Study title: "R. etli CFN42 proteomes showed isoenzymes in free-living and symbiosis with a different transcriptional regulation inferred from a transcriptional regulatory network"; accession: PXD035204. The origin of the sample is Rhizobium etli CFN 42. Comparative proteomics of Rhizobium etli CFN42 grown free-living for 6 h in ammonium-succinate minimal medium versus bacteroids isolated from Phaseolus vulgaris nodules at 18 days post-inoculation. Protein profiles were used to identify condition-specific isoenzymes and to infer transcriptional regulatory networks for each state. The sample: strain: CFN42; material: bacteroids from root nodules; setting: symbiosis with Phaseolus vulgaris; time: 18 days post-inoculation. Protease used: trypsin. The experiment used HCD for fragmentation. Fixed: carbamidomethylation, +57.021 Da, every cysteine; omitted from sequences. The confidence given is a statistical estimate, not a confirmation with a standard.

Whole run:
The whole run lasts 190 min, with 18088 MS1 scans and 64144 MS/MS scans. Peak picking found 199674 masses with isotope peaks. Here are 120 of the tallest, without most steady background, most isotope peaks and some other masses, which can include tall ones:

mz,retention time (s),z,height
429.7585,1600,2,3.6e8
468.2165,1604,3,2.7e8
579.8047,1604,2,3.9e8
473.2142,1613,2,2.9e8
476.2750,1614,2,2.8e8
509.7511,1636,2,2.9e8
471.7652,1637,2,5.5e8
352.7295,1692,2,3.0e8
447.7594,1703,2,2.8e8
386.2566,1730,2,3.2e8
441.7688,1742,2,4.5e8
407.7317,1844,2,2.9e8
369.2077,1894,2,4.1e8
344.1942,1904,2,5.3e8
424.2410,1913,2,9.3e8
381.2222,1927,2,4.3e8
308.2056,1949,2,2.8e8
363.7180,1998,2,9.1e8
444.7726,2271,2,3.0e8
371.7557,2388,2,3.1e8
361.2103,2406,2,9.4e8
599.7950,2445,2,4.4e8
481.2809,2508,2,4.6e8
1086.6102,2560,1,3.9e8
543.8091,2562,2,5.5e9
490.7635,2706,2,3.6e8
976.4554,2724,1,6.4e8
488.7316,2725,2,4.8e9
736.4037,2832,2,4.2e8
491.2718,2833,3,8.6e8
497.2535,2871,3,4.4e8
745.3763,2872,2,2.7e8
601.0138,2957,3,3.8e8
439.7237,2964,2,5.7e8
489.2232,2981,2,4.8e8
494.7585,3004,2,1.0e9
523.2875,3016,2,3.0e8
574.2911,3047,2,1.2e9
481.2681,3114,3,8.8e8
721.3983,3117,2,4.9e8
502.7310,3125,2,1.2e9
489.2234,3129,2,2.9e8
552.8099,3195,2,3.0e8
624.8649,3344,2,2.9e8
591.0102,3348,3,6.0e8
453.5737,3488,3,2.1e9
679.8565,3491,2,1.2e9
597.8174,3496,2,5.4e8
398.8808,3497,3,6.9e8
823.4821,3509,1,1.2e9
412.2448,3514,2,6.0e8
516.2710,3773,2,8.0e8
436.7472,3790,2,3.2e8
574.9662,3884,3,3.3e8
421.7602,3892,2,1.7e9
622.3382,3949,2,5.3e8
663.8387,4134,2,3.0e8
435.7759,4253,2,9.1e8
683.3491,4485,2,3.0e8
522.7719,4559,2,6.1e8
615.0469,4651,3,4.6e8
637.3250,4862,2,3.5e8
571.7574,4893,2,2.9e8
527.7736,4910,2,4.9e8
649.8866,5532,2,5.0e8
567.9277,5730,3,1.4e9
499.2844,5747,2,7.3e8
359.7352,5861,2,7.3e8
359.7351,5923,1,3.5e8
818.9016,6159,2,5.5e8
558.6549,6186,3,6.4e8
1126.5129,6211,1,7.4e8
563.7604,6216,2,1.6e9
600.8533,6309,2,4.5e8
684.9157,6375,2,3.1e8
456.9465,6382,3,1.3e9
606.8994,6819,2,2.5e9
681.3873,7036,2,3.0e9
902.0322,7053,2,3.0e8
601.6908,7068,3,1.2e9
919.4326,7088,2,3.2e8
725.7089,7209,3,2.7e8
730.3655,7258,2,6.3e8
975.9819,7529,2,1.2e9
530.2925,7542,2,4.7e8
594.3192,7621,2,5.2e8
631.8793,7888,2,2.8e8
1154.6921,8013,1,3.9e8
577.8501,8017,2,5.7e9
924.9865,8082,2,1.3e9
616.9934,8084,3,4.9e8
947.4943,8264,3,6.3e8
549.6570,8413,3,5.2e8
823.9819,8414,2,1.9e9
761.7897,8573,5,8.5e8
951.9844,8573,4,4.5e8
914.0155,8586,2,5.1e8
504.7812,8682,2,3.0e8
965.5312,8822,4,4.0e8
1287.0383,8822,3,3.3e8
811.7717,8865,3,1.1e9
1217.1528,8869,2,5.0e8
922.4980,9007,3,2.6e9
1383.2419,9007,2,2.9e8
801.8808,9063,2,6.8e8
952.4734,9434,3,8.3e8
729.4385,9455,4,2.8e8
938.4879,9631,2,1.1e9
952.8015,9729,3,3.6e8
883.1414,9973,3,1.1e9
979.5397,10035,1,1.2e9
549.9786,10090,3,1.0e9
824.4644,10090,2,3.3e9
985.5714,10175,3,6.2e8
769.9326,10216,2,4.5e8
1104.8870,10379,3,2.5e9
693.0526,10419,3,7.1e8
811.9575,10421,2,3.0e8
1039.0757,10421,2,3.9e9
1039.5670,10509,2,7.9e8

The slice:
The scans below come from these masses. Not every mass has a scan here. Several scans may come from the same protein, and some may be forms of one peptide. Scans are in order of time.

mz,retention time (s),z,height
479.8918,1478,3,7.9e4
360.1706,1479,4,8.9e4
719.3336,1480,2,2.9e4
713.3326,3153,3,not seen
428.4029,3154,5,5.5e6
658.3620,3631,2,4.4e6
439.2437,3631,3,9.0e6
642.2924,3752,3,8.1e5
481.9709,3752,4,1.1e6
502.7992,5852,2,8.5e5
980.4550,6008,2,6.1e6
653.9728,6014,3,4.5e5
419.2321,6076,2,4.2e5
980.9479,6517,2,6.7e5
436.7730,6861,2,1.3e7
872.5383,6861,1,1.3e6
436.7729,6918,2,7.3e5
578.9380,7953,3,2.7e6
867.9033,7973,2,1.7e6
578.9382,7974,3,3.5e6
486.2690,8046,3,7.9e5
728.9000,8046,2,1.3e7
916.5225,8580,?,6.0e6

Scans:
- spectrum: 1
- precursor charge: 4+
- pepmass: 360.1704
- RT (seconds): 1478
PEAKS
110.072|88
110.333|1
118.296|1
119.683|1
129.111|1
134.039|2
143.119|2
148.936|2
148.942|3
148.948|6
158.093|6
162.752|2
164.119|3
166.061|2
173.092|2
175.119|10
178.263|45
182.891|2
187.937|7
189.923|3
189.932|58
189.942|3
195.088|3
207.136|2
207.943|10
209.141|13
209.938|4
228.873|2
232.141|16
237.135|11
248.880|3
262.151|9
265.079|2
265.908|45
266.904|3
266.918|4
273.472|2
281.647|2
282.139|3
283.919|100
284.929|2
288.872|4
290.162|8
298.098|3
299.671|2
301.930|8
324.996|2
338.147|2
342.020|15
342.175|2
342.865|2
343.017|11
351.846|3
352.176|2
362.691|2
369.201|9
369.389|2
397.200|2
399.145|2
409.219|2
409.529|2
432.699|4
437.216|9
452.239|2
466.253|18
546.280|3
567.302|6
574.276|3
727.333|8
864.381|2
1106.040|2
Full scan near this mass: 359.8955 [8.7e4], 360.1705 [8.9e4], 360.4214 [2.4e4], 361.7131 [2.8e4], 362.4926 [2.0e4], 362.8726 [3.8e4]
Proposed sequence: HVAEHHCTPHGR (prob. 99%)
Assignments:
110.072,H immonium
158.093,y1-NH3
175.119,y1
209.141,a2
232.141,y2
237.135,b2
290.162,b3-H2O
338.147,internal-AEH
352.176,y3-NH3
369.201,y3
399.145,internal-HCT
409.219,a4
432.699,y7++
437.216,b4
466.253,y4
546.280,a5
567.302,y5
574.276,b5
727.333,y6

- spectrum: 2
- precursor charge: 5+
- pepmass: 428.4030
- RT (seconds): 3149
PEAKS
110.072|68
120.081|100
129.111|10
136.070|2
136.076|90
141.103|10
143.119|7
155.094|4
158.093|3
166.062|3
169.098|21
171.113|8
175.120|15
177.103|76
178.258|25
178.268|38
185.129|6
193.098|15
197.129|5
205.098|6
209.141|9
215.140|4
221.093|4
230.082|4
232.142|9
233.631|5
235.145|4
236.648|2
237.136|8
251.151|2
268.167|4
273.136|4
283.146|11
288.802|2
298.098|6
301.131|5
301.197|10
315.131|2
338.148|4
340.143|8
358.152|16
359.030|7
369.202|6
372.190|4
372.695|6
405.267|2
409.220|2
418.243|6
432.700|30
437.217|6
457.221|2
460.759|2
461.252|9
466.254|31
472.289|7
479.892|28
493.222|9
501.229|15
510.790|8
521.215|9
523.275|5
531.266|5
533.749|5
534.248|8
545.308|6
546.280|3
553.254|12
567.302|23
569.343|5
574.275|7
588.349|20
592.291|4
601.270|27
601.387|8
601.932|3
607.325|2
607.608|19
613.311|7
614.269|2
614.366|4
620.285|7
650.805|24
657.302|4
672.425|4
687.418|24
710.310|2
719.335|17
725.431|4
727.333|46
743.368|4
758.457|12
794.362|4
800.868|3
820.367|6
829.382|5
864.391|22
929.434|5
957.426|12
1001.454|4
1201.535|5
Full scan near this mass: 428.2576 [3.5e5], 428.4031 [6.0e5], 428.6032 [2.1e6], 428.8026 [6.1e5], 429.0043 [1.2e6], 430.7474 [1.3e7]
Against scan 1, the neutral mass is about 700.33 Da heavier. The peaks in common include that scan's y1, y2, y3, y4, y5, y6 and y7++.
Proposed sequence: LGFYGYHVAEHHCTPHGR (prob. 99%)
Assignments:
110.072,H immonium
120.081,F immonium
136.076,Y immonium
143.119,a2
158.093,y1-NH3
171.113,b2
175.120,y1
177.103,internal-GF-CO
193.098,internal-YG-CO
205.098,internal-GF
209.141,internal-HV-CO
221.093,internal-YG
232.142,y2
233.631,y4++
237.136,internal-HV
273.136,internal-YH-CO
288.802,y7+++
298.098,internal-HC
301.131,internal-YH
338.148,internal-AEH
358.152,internal-GYH
369.202,y3
432.700,y7++
437.217,internal-HVAE
457.221,internal-GYHV
466.254,y4
479.892,y12+++
501.229,y8++
521.215,internal-YGYH
534.248,y13+++
553.254,y14+++
567.302,y5
601.270,y10++
607.608,y15+++
650.805,y11++
710.310,y6-NH3
719.335,y12++
727.333,y6
800.868,y13++
829.382,y14++
864.391,y7
1001.454,y8
1201.535,y10

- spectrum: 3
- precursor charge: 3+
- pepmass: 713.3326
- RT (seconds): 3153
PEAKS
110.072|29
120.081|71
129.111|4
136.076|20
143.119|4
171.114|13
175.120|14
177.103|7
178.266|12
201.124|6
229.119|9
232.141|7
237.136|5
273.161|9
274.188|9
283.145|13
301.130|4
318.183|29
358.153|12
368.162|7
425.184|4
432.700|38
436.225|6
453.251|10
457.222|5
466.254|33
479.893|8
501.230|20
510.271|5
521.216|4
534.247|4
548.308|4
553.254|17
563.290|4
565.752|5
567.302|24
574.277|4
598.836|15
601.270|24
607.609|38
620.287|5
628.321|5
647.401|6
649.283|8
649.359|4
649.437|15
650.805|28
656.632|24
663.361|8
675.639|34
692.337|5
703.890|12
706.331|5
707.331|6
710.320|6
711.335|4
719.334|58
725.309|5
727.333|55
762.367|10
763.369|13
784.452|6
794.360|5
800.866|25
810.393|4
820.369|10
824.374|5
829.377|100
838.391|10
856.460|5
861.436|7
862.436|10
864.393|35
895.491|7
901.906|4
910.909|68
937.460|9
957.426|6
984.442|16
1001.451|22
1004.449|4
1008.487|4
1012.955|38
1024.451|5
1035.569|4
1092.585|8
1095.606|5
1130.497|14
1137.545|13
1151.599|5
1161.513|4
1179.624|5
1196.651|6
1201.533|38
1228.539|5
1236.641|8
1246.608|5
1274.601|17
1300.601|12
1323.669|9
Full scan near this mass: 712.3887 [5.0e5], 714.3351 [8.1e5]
Same neutral mass as scan 2, in a different charge state and at about the same time. Shared peaks include scan 2's y8++, y10, y10++, y11++, y12++, y13++, y14++ and y15+++.
Proposed sequence: LGFYGYHVAEHHCTPHGR (prob. 99%)
Assignments:
110.072,H immonium
120.081,F immonium
136.076,Y immonium
143.119,a2
171.114,b2
175.120,y1
232.141,y2
237.136,internal-HV
301.130,internal-YH
318.183,b3
358.153,internal-GYH
368.162,internal-GFY
425.184,internal-GFYG
432.700,y7++
457.222,internal-GYHV
466.254,y4
501.230,y8++
521.216,internal-YGYH
565.752,y9++
567.302,y5
601.270,y10++
607.609,y15+++
650.805,y11++
656.632,y16+++
675.639,y17+++
706.331,b12++
707.331,precursor-H2O+++
719.334,y12++
727.333,y6
800.866,y13++
810.393,a7
829.377,y14++
838.391,b7
864.393,y7
901.906,y15-H2O++
910.909,y15++
937.460,b8
984.442,y16++
1001.451,y8
1004.449,y17-NH3++
1012.955,y17++
1130.497,y9
1137.545,b10
1201.533,y10
1246.608,a11
1274.601,b11
1300.601,y11

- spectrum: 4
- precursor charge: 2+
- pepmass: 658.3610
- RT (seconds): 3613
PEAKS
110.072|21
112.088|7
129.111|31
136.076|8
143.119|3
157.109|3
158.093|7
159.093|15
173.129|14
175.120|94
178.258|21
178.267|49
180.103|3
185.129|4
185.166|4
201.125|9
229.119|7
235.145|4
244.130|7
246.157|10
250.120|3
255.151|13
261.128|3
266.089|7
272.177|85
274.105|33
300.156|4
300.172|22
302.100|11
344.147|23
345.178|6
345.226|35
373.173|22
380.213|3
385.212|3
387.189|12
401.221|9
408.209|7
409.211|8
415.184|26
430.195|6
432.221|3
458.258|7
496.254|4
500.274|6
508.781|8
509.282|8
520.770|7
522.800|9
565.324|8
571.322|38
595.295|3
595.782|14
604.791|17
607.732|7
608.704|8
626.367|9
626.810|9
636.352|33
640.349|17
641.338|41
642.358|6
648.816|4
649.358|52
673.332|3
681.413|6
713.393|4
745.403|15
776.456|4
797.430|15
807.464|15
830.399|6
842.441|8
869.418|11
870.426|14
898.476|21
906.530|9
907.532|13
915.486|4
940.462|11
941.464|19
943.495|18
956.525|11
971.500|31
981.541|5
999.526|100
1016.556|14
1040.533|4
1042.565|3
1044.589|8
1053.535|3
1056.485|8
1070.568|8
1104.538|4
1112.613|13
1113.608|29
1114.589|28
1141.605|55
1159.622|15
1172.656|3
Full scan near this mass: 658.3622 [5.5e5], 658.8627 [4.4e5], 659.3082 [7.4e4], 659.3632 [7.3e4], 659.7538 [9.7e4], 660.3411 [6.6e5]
Proposed sequence: WITTSRPEVAR (prob. 99%)
Assignments:
112.088,R-NH3 immonium
157.109,y1-H2O
158.093,y1-NH3
159.093,W immonium
175.120,y1
201.125,internal-EV-CO
229.119,internal-EV
246.157,y2
272.177,a2
300.156,internal-EVA
300.172,b2
345.226,y3
401.221,b3
458.258,y8++
508.781,y9++
509.282,y9++ iso1
565.324,y10++
571.322,y5
649.358,precursor-H2O++
745.403,b6
797.430,y7-NH3
898.476,y8-NH3
971.500,b8
999.526,y9-NH3
1016.556,y9
1053.535,b9-NH3
1070.568,b9
1112.613,y10-NH3
1113.608,a10
1141.605,b10

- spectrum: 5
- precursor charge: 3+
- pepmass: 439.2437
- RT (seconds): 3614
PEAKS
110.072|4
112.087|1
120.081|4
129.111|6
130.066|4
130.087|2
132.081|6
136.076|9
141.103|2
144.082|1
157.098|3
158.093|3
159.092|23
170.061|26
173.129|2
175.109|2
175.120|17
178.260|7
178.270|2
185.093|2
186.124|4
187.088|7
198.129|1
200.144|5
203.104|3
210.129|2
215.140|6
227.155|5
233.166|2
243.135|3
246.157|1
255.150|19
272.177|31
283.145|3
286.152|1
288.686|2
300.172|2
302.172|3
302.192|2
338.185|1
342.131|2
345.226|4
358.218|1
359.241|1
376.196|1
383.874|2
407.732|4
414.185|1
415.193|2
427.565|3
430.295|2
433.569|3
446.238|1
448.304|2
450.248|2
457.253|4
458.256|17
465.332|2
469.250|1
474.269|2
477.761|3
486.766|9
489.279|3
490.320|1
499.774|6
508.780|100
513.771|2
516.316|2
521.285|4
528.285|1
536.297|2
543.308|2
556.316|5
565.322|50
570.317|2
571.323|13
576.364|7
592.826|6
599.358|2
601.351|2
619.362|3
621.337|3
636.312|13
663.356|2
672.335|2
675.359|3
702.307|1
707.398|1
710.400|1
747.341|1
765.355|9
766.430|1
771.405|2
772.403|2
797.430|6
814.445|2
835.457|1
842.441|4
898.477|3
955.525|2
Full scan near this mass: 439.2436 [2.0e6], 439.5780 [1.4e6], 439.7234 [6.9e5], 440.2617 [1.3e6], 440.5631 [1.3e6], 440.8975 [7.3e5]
The same neutral mass as scan 4, at another charge and at about the same time. Recurring here: scan 4's b2, y1, y2, y3, y5, y8++, y9++ and y10++.
Proposed sequence: WITTSRPEVAR (prob. 99%)
Assignments:
112.087,R-NH3 immonium
158.093,y1-NH3
159.092,W immonium
175.109,internal-TT-CO
175.120,y1
185.093,internal-TT-H2O
203.104,internal-TT
215.140,internal-IT
246.157,y2
272.177,a2
300.172,b2
345.226,y3
407.732,y7++
433.569,precursor-NH3+++
446.238,internal-TTSR
458.256,y8++
474.269,y4
499.774,y9-H2O++
508.780,y9++
556.316,y10-H2O++
565.322,y10++
571.323,y5
710.400,y6-NH3
797.430,y7-NH3
898.477,y8-NH3

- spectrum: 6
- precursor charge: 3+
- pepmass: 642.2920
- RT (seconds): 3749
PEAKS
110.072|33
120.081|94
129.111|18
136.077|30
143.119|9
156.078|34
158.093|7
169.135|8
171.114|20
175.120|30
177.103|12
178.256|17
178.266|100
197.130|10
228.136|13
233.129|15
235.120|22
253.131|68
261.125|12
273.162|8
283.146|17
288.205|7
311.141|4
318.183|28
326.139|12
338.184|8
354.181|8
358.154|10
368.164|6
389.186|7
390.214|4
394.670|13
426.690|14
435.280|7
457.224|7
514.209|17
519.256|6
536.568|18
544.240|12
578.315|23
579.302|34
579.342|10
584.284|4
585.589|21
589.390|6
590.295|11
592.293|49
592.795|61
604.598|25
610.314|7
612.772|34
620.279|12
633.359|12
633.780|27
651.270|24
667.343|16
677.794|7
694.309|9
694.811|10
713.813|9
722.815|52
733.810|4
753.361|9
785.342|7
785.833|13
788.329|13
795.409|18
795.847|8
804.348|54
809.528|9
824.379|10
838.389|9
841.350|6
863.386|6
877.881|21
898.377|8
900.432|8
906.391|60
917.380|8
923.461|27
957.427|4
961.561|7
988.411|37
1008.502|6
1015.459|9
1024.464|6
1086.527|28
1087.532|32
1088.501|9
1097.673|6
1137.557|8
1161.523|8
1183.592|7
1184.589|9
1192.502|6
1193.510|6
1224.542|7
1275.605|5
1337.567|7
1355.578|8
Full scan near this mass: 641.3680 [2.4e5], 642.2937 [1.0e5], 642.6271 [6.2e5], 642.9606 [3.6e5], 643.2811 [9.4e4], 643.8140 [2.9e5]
Compared with scan 3, the neutral mass is about 213.12 Da lighter. The peaks in common include scan 3's b2, b3, b7 and b10. Moved by the same mass, divided by the ion's charge: scan 3's y4 to 253.131 (y2 here), y5 to 354.181 (y3 here), y6 to 514.209 (y4 here), y7 to 651.270 (y5 here), y7++ to 326.139 (y5++ here).
Proposed sequence: LGFYGYHVAEHHCTPH (prob. 99%)
Assignments:
110.072,H immonium
120.081,F immonium
136.077,Y immonium
143.119,a2
156.078,y1
171.114,b2
235.120,y2-H2O
253.131,y2
283.146,internal-FY-CO
311.141,internal-FY
318.183,b3
326.139,y5++
354.181,y3
358.154,internal-GYH
368.164,internal-GFY
394.670,y6++
457.224,internal-GYHV
514.209,y4
536.568,y13+++
544.240,y9++
585.589,y14+++
604.598,y15+++
612.772,y10++
651.270,y5
694.309,y11++
694.811,y11++ iso1
713.813,y12-H2O++
722.815,y12++
788.329,y6
804.348,y13++
838.389,b7
877.881,y14++
906.391,y15++
917.380,y7
988.411,y8
1008.502,b9
1137.557,b10
1224.542,y10

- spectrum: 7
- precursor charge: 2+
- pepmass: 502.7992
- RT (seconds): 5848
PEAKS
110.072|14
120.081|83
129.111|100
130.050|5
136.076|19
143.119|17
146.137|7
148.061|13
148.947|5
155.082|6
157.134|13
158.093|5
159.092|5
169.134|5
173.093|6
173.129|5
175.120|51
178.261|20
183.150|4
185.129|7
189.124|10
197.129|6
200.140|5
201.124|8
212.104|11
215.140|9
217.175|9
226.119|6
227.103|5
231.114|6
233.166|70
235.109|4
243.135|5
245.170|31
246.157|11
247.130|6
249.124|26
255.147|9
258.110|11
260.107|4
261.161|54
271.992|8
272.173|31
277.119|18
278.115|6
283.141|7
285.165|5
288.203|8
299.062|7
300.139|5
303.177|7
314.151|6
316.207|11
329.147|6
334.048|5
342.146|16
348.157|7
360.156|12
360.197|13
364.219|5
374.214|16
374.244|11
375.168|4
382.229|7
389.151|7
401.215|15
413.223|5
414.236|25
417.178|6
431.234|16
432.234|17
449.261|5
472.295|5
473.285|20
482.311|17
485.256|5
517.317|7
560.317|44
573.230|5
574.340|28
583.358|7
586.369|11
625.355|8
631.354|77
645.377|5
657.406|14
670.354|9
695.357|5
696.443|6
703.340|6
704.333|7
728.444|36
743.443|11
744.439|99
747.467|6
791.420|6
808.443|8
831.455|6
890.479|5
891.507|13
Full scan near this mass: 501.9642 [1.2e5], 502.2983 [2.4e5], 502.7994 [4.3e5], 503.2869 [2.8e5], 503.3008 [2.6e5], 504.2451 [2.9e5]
Proposed sequence: LFLASVAQR (prob. 99%)
Assignments:
120.081,F immonium
158.093,y1-NH3
175.120,y1
233.166,a2
261.161,b2
303.177,y2
374.214,y3
374.244,b3
473.285,y4
560.317,y5
631.354,y6
744.439,y7
891.507,y8

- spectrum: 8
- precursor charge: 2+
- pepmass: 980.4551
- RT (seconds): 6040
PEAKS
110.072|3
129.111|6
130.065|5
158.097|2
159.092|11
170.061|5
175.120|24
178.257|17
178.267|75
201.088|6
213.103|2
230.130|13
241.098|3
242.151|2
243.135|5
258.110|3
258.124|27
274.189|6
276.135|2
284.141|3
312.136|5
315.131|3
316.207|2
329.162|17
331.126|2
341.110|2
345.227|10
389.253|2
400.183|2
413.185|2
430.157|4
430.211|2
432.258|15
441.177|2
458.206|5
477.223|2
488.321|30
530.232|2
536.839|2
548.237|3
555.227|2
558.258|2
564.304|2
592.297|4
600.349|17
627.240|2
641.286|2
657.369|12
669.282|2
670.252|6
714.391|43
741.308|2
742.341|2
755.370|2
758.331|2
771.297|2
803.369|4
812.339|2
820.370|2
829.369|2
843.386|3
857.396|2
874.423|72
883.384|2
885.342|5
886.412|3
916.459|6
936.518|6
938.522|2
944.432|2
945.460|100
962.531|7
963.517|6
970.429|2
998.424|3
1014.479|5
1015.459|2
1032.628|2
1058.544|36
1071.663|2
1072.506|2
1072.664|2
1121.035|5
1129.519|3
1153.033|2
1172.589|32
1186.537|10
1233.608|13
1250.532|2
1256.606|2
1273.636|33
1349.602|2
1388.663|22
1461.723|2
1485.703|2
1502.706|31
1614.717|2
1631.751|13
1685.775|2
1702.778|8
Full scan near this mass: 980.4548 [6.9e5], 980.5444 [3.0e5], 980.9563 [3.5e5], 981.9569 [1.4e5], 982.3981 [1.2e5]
Proposed sequence: WAAENDTNLACGGPASAVR (prob. 99%)
Assignments:
159.092,W immonium
175.120,y1
201.088,internal-AE
230.130,a2
258.124,b2
274.189,y2
315.131,internal-AEN
329.162,b3
331.126,internal-NDT
345.227,y3
430.157,internal-AEND
430.211,a4
432.258,y4
458.206,b4
555.227,b5-NH3
600.349,y6
657.369,y7
670.252,b6-NH3
714.391,y8
771.297,b7-NH3
843.386,y17-NH3++
857.396,y9-NH3
874.423,y9
885.342,b8-NH3
945.460,y10
998.424,b9-NH3
1015.459,b9
1058.544,y11
1172.589,y12
1256.606,y13-NH3
1273.636,y13
1388.663,y14
1502.706,y15
1614.717,y16-NH3
1631.751,y16
1685.775,y17-NH3
1702.778,y17

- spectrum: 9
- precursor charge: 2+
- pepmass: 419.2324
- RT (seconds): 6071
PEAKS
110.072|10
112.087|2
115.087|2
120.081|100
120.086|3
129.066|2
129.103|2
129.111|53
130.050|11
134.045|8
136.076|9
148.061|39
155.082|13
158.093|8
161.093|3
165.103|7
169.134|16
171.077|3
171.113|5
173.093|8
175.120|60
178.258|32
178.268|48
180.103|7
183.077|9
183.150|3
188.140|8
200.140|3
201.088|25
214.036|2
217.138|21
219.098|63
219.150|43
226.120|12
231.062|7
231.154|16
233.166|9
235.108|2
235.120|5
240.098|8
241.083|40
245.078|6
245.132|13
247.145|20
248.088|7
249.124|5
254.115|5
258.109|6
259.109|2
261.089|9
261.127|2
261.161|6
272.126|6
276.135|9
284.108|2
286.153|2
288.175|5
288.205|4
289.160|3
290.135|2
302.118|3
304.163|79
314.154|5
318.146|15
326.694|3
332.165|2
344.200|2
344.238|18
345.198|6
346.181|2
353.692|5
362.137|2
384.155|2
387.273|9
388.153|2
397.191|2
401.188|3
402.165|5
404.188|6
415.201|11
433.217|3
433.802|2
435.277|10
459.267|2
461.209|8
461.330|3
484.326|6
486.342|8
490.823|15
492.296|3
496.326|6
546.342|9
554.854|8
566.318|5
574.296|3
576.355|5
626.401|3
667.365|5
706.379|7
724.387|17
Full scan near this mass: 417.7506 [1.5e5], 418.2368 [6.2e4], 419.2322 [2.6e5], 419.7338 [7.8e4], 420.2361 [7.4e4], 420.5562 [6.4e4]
Proposed sequence: no reliable match

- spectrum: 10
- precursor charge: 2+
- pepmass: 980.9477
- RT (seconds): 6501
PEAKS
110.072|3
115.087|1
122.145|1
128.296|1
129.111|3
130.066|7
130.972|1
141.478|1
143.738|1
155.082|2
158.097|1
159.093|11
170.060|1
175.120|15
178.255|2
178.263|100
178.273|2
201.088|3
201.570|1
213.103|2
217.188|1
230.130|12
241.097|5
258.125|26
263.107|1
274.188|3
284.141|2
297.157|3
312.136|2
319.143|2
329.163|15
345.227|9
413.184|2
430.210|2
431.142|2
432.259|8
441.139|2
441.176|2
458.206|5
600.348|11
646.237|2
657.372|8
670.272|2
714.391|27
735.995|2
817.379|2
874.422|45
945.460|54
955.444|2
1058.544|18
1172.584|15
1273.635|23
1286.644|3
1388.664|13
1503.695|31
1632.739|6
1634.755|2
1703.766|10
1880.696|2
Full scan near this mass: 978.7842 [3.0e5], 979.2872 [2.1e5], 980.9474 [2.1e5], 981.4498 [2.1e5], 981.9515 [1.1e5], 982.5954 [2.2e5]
Against scan 8, the neutral mass is about 0.99 Da heavier. Recurring here: scan 8's y7, y8, y9, y10, y11, y12, y13 and y14. Moved by the same mass: scan 8's y15 to 1503.695, y16 to 1632.739, y17 to 1703.766.
Proposed sequence: WAAEN[+0.9840]DTNLACGGPASAVR (prob. 99%)
Assignments:
155.082,internal-GP
159.093,W immonium
175.120,y1
201.088,internal-AE
230.130,a2
258.125,b2
274.188,y2
329.163,b3
345.227,y3
430.210,a4
431.142,internal-AEN[+0.9840]D
432.259,y4
458.206,b4
600.348,y6
657.372,y7
714.391,y8
874.422,y9
945.460,y10
1058.544,y11
1172.584,y12
1273.635,y13
1388.664,y14
1503.695,y15
1632.739,y16
1703.766,y17

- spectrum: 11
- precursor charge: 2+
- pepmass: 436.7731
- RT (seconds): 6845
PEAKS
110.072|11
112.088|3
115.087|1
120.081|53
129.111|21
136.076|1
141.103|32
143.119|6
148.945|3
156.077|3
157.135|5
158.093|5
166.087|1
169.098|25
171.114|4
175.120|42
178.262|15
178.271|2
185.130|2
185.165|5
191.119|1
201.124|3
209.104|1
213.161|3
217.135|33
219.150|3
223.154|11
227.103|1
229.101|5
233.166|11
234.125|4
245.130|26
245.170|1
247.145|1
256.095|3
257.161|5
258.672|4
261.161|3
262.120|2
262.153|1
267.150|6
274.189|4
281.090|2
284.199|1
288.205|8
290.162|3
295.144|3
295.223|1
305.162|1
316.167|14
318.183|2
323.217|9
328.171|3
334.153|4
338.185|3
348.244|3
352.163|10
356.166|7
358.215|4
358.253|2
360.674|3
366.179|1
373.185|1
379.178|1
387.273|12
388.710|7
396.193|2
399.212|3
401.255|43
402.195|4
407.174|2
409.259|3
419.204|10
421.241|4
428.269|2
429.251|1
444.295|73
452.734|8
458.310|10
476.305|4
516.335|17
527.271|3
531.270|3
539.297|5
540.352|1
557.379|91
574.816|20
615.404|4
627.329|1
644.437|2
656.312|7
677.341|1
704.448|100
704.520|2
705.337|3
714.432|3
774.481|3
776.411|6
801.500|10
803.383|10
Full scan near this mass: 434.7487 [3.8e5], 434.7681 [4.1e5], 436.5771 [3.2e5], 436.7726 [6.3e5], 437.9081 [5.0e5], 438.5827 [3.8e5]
Proposed sequence: APFLGLVR (prob. 99%)
Assignments:
112.088,R-NH3 immonium
120.081,F immonium
141.103,a2
143.119,internal-LG-CO
158.093,y1-NH3
169.098,b2
171.114,internal-LG
175.120,y1
185.165,internal-LV-CO
213.161,internal-LV
217.135,internal-PF-CO
233.166,internal-FL-CO
245.130,internal-PF
257.161,y2-NH3
261.161,internal-FL
274.189,y2
284.199,internal-LGL
316.167,b3
318.183,internal-FLG
358.215,internal-PFL
387.273,y3
401.255,y7++
429.251,b4
444.295,y4
540.352,y5-NH3
557.379,y5
704.448,y6
801.500,y7

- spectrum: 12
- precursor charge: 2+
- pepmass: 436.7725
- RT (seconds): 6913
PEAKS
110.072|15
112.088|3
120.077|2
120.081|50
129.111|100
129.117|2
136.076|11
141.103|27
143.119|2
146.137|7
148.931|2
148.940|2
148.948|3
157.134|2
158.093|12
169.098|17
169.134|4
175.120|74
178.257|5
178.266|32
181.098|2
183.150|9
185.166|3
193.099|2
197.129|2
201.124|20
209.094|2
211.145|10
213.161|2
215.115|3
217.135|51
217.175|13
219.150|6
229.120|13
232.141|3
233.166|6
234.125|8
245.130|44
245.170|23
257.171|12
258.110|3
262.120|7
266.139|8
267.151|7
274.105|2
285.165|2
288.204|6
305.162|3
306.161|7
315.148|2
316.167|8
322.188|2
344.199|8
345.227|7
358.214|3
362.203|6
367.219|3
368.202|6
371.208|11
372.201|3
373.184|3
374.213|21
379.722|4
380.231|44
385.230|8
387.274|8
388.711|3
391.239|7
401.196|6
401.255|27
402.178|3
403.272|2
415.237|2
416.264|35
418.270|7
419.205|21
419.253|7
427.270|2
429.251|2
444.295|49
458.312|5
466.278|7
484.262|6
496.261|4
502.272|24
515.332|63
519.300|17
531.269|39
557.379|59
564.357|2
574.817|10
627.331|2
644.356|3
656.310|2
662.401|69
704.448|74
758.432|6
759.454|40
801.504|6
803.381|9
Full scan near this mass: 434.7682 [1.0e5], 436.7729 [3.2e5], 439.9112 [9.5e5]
Same precursor as scan 11. Recurring here: that scan's b4, y1, y3, y4, y5, y6, y7 and y7++.
Proposed sequence: APFLGLVR (prob. 99%)
Assignments:
112.088,R-NH3 immonium
120.081,F immonium
141.103,a2
158.093,y1-NH3
169.098,b2
175.120,y1
316.167,b3
358.214,internal-PFL
387.274,y3
401.255,y7++
415.237,internal-PFLG
427.270,y4-NH3
429.251,b4
444.295,y4
557.379,y5
704.448,y6
801.504,y7

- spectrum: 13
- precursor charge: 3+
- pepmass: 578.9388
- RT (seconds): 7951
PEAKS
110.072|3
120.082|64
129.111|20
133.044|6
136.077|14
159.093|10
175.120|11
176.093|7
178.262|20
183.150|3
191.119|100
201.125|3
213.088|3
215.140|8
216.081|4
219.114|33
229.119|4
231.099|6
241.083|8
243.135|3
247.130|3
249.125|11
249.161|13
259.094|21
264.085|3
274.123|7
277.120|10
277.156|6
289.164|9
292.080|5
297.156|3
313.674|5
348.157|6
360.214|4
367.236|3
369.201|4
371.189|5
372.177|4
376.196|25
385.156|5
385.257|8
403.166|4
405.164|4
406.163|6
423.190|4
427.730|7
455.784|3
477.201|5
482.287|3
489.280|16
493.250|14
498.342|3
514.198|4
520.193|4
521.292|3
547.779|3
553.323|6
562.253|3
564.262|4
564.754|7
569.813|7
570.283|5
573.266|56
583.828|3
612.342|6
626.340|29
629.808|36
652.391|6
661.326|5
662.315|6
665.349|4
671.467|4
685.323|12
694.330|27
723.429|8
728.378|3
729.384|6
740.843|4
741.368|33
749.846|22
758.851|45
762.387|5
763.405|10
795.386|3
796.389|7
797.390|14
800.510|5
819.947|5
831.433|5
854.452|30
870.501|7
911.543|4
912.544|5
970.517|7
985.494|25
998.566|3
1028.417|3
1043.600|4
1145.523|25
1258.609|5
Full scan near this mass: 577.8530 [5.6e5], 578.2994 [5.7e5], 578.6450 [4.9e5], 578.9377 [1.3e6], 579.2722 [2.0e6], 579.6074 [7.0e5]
Proposed sequence: AFEEICMLDHLSGGR (prob. 99%)
Assignments:
110.072,H immonium
120.082,F immonium
133.044,C(cam) immonium
175.120,y1
191.119,a2
201.125,internal-LS
215.140,internal-EI-CO
219.114,b2
229.119,internal-LD
231.099,internal-EE-CO
241.083,internal-EE-H2O
243.135,internal-EI
249.125,internal-FE-CO
259.094,internal-EE
264.085,internal-CM-CO
274.123,internal-IC
277.120,internal-FE
289.164,y3
292.080,internal-CM
313.674,y6++
348.157,b3
371.189,y7++
372.177,internal-EEI
376.196,y4
385.156,internal-EIC-H2O
403.166,internal-EIC
405.164,internal-ICM
406.163,internal-FEE
427.730,y8++
477.201,b4
489.280,y5
493.250,y9++
520.193,internal-CMLD
564.262,y10-H2O++
564.754,y10-NH3++
573.266,y10++
626.340,y6
629.808,y11++
685.323,y12-H2O++
694.330,y12++
741.368,y7
749.846,y13-H2O++
758.851,y13++
854.452,y8
985.494,y9
1145.523,y10
1258.609,y11

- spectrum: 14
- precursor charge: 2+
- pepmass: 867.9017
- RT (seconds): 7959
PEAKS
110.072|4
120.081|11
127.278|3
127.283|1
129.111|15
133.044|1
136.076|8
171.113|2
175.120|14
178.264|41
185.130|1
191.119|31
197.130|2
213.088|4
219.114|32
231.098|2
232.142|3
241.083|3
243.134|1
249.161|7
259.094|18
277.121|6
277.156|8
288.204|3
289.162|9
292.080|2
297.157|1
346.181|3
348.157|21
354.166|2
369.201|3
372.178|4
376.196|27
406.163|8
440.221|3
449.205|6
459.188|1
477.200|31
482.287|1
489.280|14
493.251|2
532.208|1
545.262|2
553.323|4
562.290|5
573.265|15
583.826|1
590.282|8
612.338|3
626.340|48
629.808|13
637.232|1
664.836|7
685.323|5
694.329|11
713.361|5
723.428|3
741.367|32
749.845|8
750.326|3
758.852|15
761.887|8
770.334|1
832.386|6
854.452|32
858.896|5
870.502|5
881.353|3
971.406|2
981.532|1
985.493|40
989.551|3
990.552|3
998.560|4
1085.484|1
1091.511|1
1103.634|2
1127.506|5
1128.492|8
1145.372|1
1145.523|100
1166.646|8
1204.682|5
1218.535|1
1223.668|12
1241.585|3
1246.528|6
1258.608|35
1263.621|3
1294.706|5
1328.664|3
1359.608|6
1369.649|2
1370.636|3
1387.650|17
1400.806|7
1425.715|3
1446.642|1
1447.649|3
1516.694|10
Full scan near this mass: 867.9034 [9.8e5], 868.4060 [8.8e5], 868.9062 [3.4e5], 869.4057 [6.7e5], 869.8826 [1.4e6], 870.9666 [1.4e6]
Same neutral mass as scan 13, in a different charge state and at about the same time. Shared peaks include that scan's y9, y9++, y10, y10++, y11, y11++, y12++ and y13++.
Proposed sequence: AFEEICMLDHLSGGR (prob. 99%)
Assignments:
110.072,H immonium
120.081,F immonium
133.044,C(cam) immonium
175.120,y1
191.119,a2
219.114,b2
231.098,internal-EE-CO
232.142,y2
241.083,internal-EE-H2O
243.134,internal-EI
259.094,internal-EE
277.121,internal-FE
289.162,y3
292.080,internal-CM
348.157,b3
354.166,internal-EEI-H2O
372.178,internal-EEI
376.196,y4
406.163,internal-FEE
449.205,a4
459.188,b4-H2O
477.200,b4
489.280,y5
493.251,y9++
532.208,internal-EEIC
562.290,a5
573.265,y10++
590.282,b5
626.340,y6
629.808,y11++
685.323,y12-H2O++
694.329,y12++
741.367,y7
749.845,y13-H2O++
758.852,y13++
832.386,y14++
854.452,y8
858.896,precursor-H2O++
881.353,b7
985.493,y9
1127.506,y10-H2O
1128.492,y10-NH3
1145.523,y10
1218.535,a10
1241.585,y11-NH3
1246.528,b10
1258.608,y11
1359.608,b11
1369.649,y12-H2O
1370.636,y12-NH3
1387.650,y12
1446.642,b12
1447.649,b12 iso1
1516.694,y13

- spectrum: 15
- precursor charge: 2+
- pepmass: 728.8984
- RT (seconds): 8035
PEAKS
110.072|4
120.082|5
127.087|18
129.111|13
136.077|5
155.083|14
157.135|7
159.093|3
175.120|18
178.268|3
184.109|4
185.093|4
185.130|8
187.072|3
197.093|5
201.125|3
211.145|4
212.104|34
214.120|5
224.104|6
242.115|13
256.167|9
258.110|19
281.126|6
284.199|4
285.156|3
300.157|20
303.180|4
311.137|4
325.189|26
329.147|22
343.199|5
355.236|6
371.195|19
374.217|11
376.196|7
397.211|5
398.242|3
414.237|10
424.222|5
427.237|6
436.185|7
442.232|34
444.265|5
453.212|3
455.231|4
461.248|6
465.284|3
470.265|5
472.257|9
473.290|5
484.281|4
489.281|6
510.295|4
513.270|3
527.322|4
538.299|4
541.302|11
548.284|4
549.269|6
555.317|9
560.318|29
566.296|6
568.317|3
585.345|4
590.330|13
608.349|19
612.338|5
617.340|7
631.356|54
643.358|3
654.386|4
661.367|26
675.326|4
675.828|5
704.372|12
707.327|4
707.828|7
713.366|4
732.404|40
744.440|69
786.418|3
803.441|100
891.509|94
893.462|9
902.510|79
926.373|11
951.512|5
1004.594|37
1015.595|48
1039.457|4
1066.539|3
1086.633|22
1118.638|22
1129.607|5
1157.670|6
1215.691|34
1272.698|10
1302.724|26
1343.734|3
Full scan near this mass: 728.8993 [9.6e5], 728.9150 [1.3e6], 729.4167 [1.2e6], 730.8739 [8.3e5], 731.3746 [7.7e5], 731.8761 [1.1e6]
Relative to scan 7, the neutral mass is about 452.20 Da heavier. Recurring here: scan 7's y1, y2, y3, y4, y5, y6, y7 and y8. Shifted by that mass: that scan's b2 to 713.366 (b7 here).
Proposed sequence: GPSPNLFLASVAQR (prob. 99%)
Assignments:
120.082,F immonium
127.087,a2
155.083,b2
175.120,y1
214.120,a3
224.104,b3-H2O
242.115,b3
303.180,y2
325.189,internal-PNL
374.217,y3
436.185,b5-NH3
453.212,b5
472.257,internal-PNLF
473.290,y4
538.299,a6
548.284,b6-H2O
549.269,b6-NH3
560.318,y5
566.296,b6
585.345,internal-PNLFL
608.349,y11++
631.356,y6
643.358,y12-NH3++
713.366,b7
744.440,y7
891.509,y8
1004.594,y9
1118.638,y10
1215.691,y11
1302.724,y12
Another precursor seems to contribute: IADAALVAAATLSNR [z=2] - b2 185.130, b3 300.157, b4 371.195, y3 376.196, b5 442.232, y4 489.281, b6 555.317, y5 590.330, b7 654.386, y6 661.367, y7 732.404, y8 803.441, y9 902.510, y10 1015.595, y11 1086.633, y12 1157.670, y13 1272.698, y14 1343.734

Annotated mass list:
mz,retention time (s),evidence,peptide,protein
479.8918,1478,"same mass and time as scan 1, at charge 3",HVAEHHCTPHGR,Probable luciferase protein (Q8KIL4)
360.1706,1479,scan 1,HVAEHHCTPHGR,Probable luciferase protein (Q8KIL4)
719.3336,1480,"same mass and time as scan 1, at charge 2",HVAEHHCTPHGR,Probable luciferase protein (Q8KIL4)
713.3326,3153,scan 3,LGFYGYHVAEHHCTPHGR,Probable luciferase protein (Q8KIL4)
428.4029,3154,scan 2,LGFYGYHVAEHHCTPHGR,Probable luciferase protein (Q8KIL4)
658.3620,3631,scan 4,WITTSRPEVAR,Probable luciferase protein (Q8KIL4)
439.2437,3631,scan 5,WITTSRPEVAR,Probable luciferase protein (Q8KIL4)
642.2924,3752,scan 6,LGFYGYHVAEHHCTPH,Probable luciferase protein (Q8KIL4)
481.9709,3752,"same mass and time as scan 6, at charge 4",LGFYGYHVAEHHCTPH,Probable luciferase protein (Q8KIL4)
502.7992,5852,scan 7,LFLASVAQR,Probable luciferase protein (Q8KIL4)
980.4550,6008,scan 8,WAAENDTNLACGGPASAVR,Probable luciferase protein (Q8KIL4)
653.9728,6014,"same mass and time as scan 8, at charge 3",WAAENDTNLACGGPASAVR,Probable luciferase protein (Q8KIL4)
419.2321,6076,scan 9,unknown,-
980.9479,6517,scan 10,WAAEN[+0.9840]DTNLACGGPASAVR,Probable luciferase protein (Q8KIL4)
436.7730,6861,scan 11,APFLGLVR,Probable luciferase protein (Q8KIL4)
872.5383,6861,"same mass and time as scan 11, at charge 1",APFLGLVR,Probable luciferase protein (Q8KIL4)
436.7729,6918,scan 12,APFLGLVR,Probable luciferase protein (Q8KIL4)
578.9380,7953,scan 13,AFEEICMLDHLSGGR,Probable luciferase protein (Q8KIL4)
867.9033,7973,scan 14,AFEEICMLDHLSGGR,Probable luciferase protein (Q8KIL4)
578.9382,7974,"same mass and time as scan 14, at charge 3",AFEEICMLDHLSGGR,Probable luciferase protein (Q8KIL4)
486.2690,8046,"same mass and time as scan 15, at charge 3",GPSPNLFLASVAQR,Probable luciferase protein (Q8KIL4)
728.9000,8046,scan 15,GPSPNLFLASVAQR,Probable luciferase protein (Q8KIL4)
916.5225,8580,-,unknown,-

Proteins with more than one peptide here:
- Scans 1, 2, 3, 4, 5, 6, 7, 8, 10, 11, 12, 13, 14 and 15: 9 peptides of Probable luciferase protein (RHE_PD00319, Q8KIL4). These scans cover residues 41-72, 93-107, 180-209 and 229-236 of its 341 residues.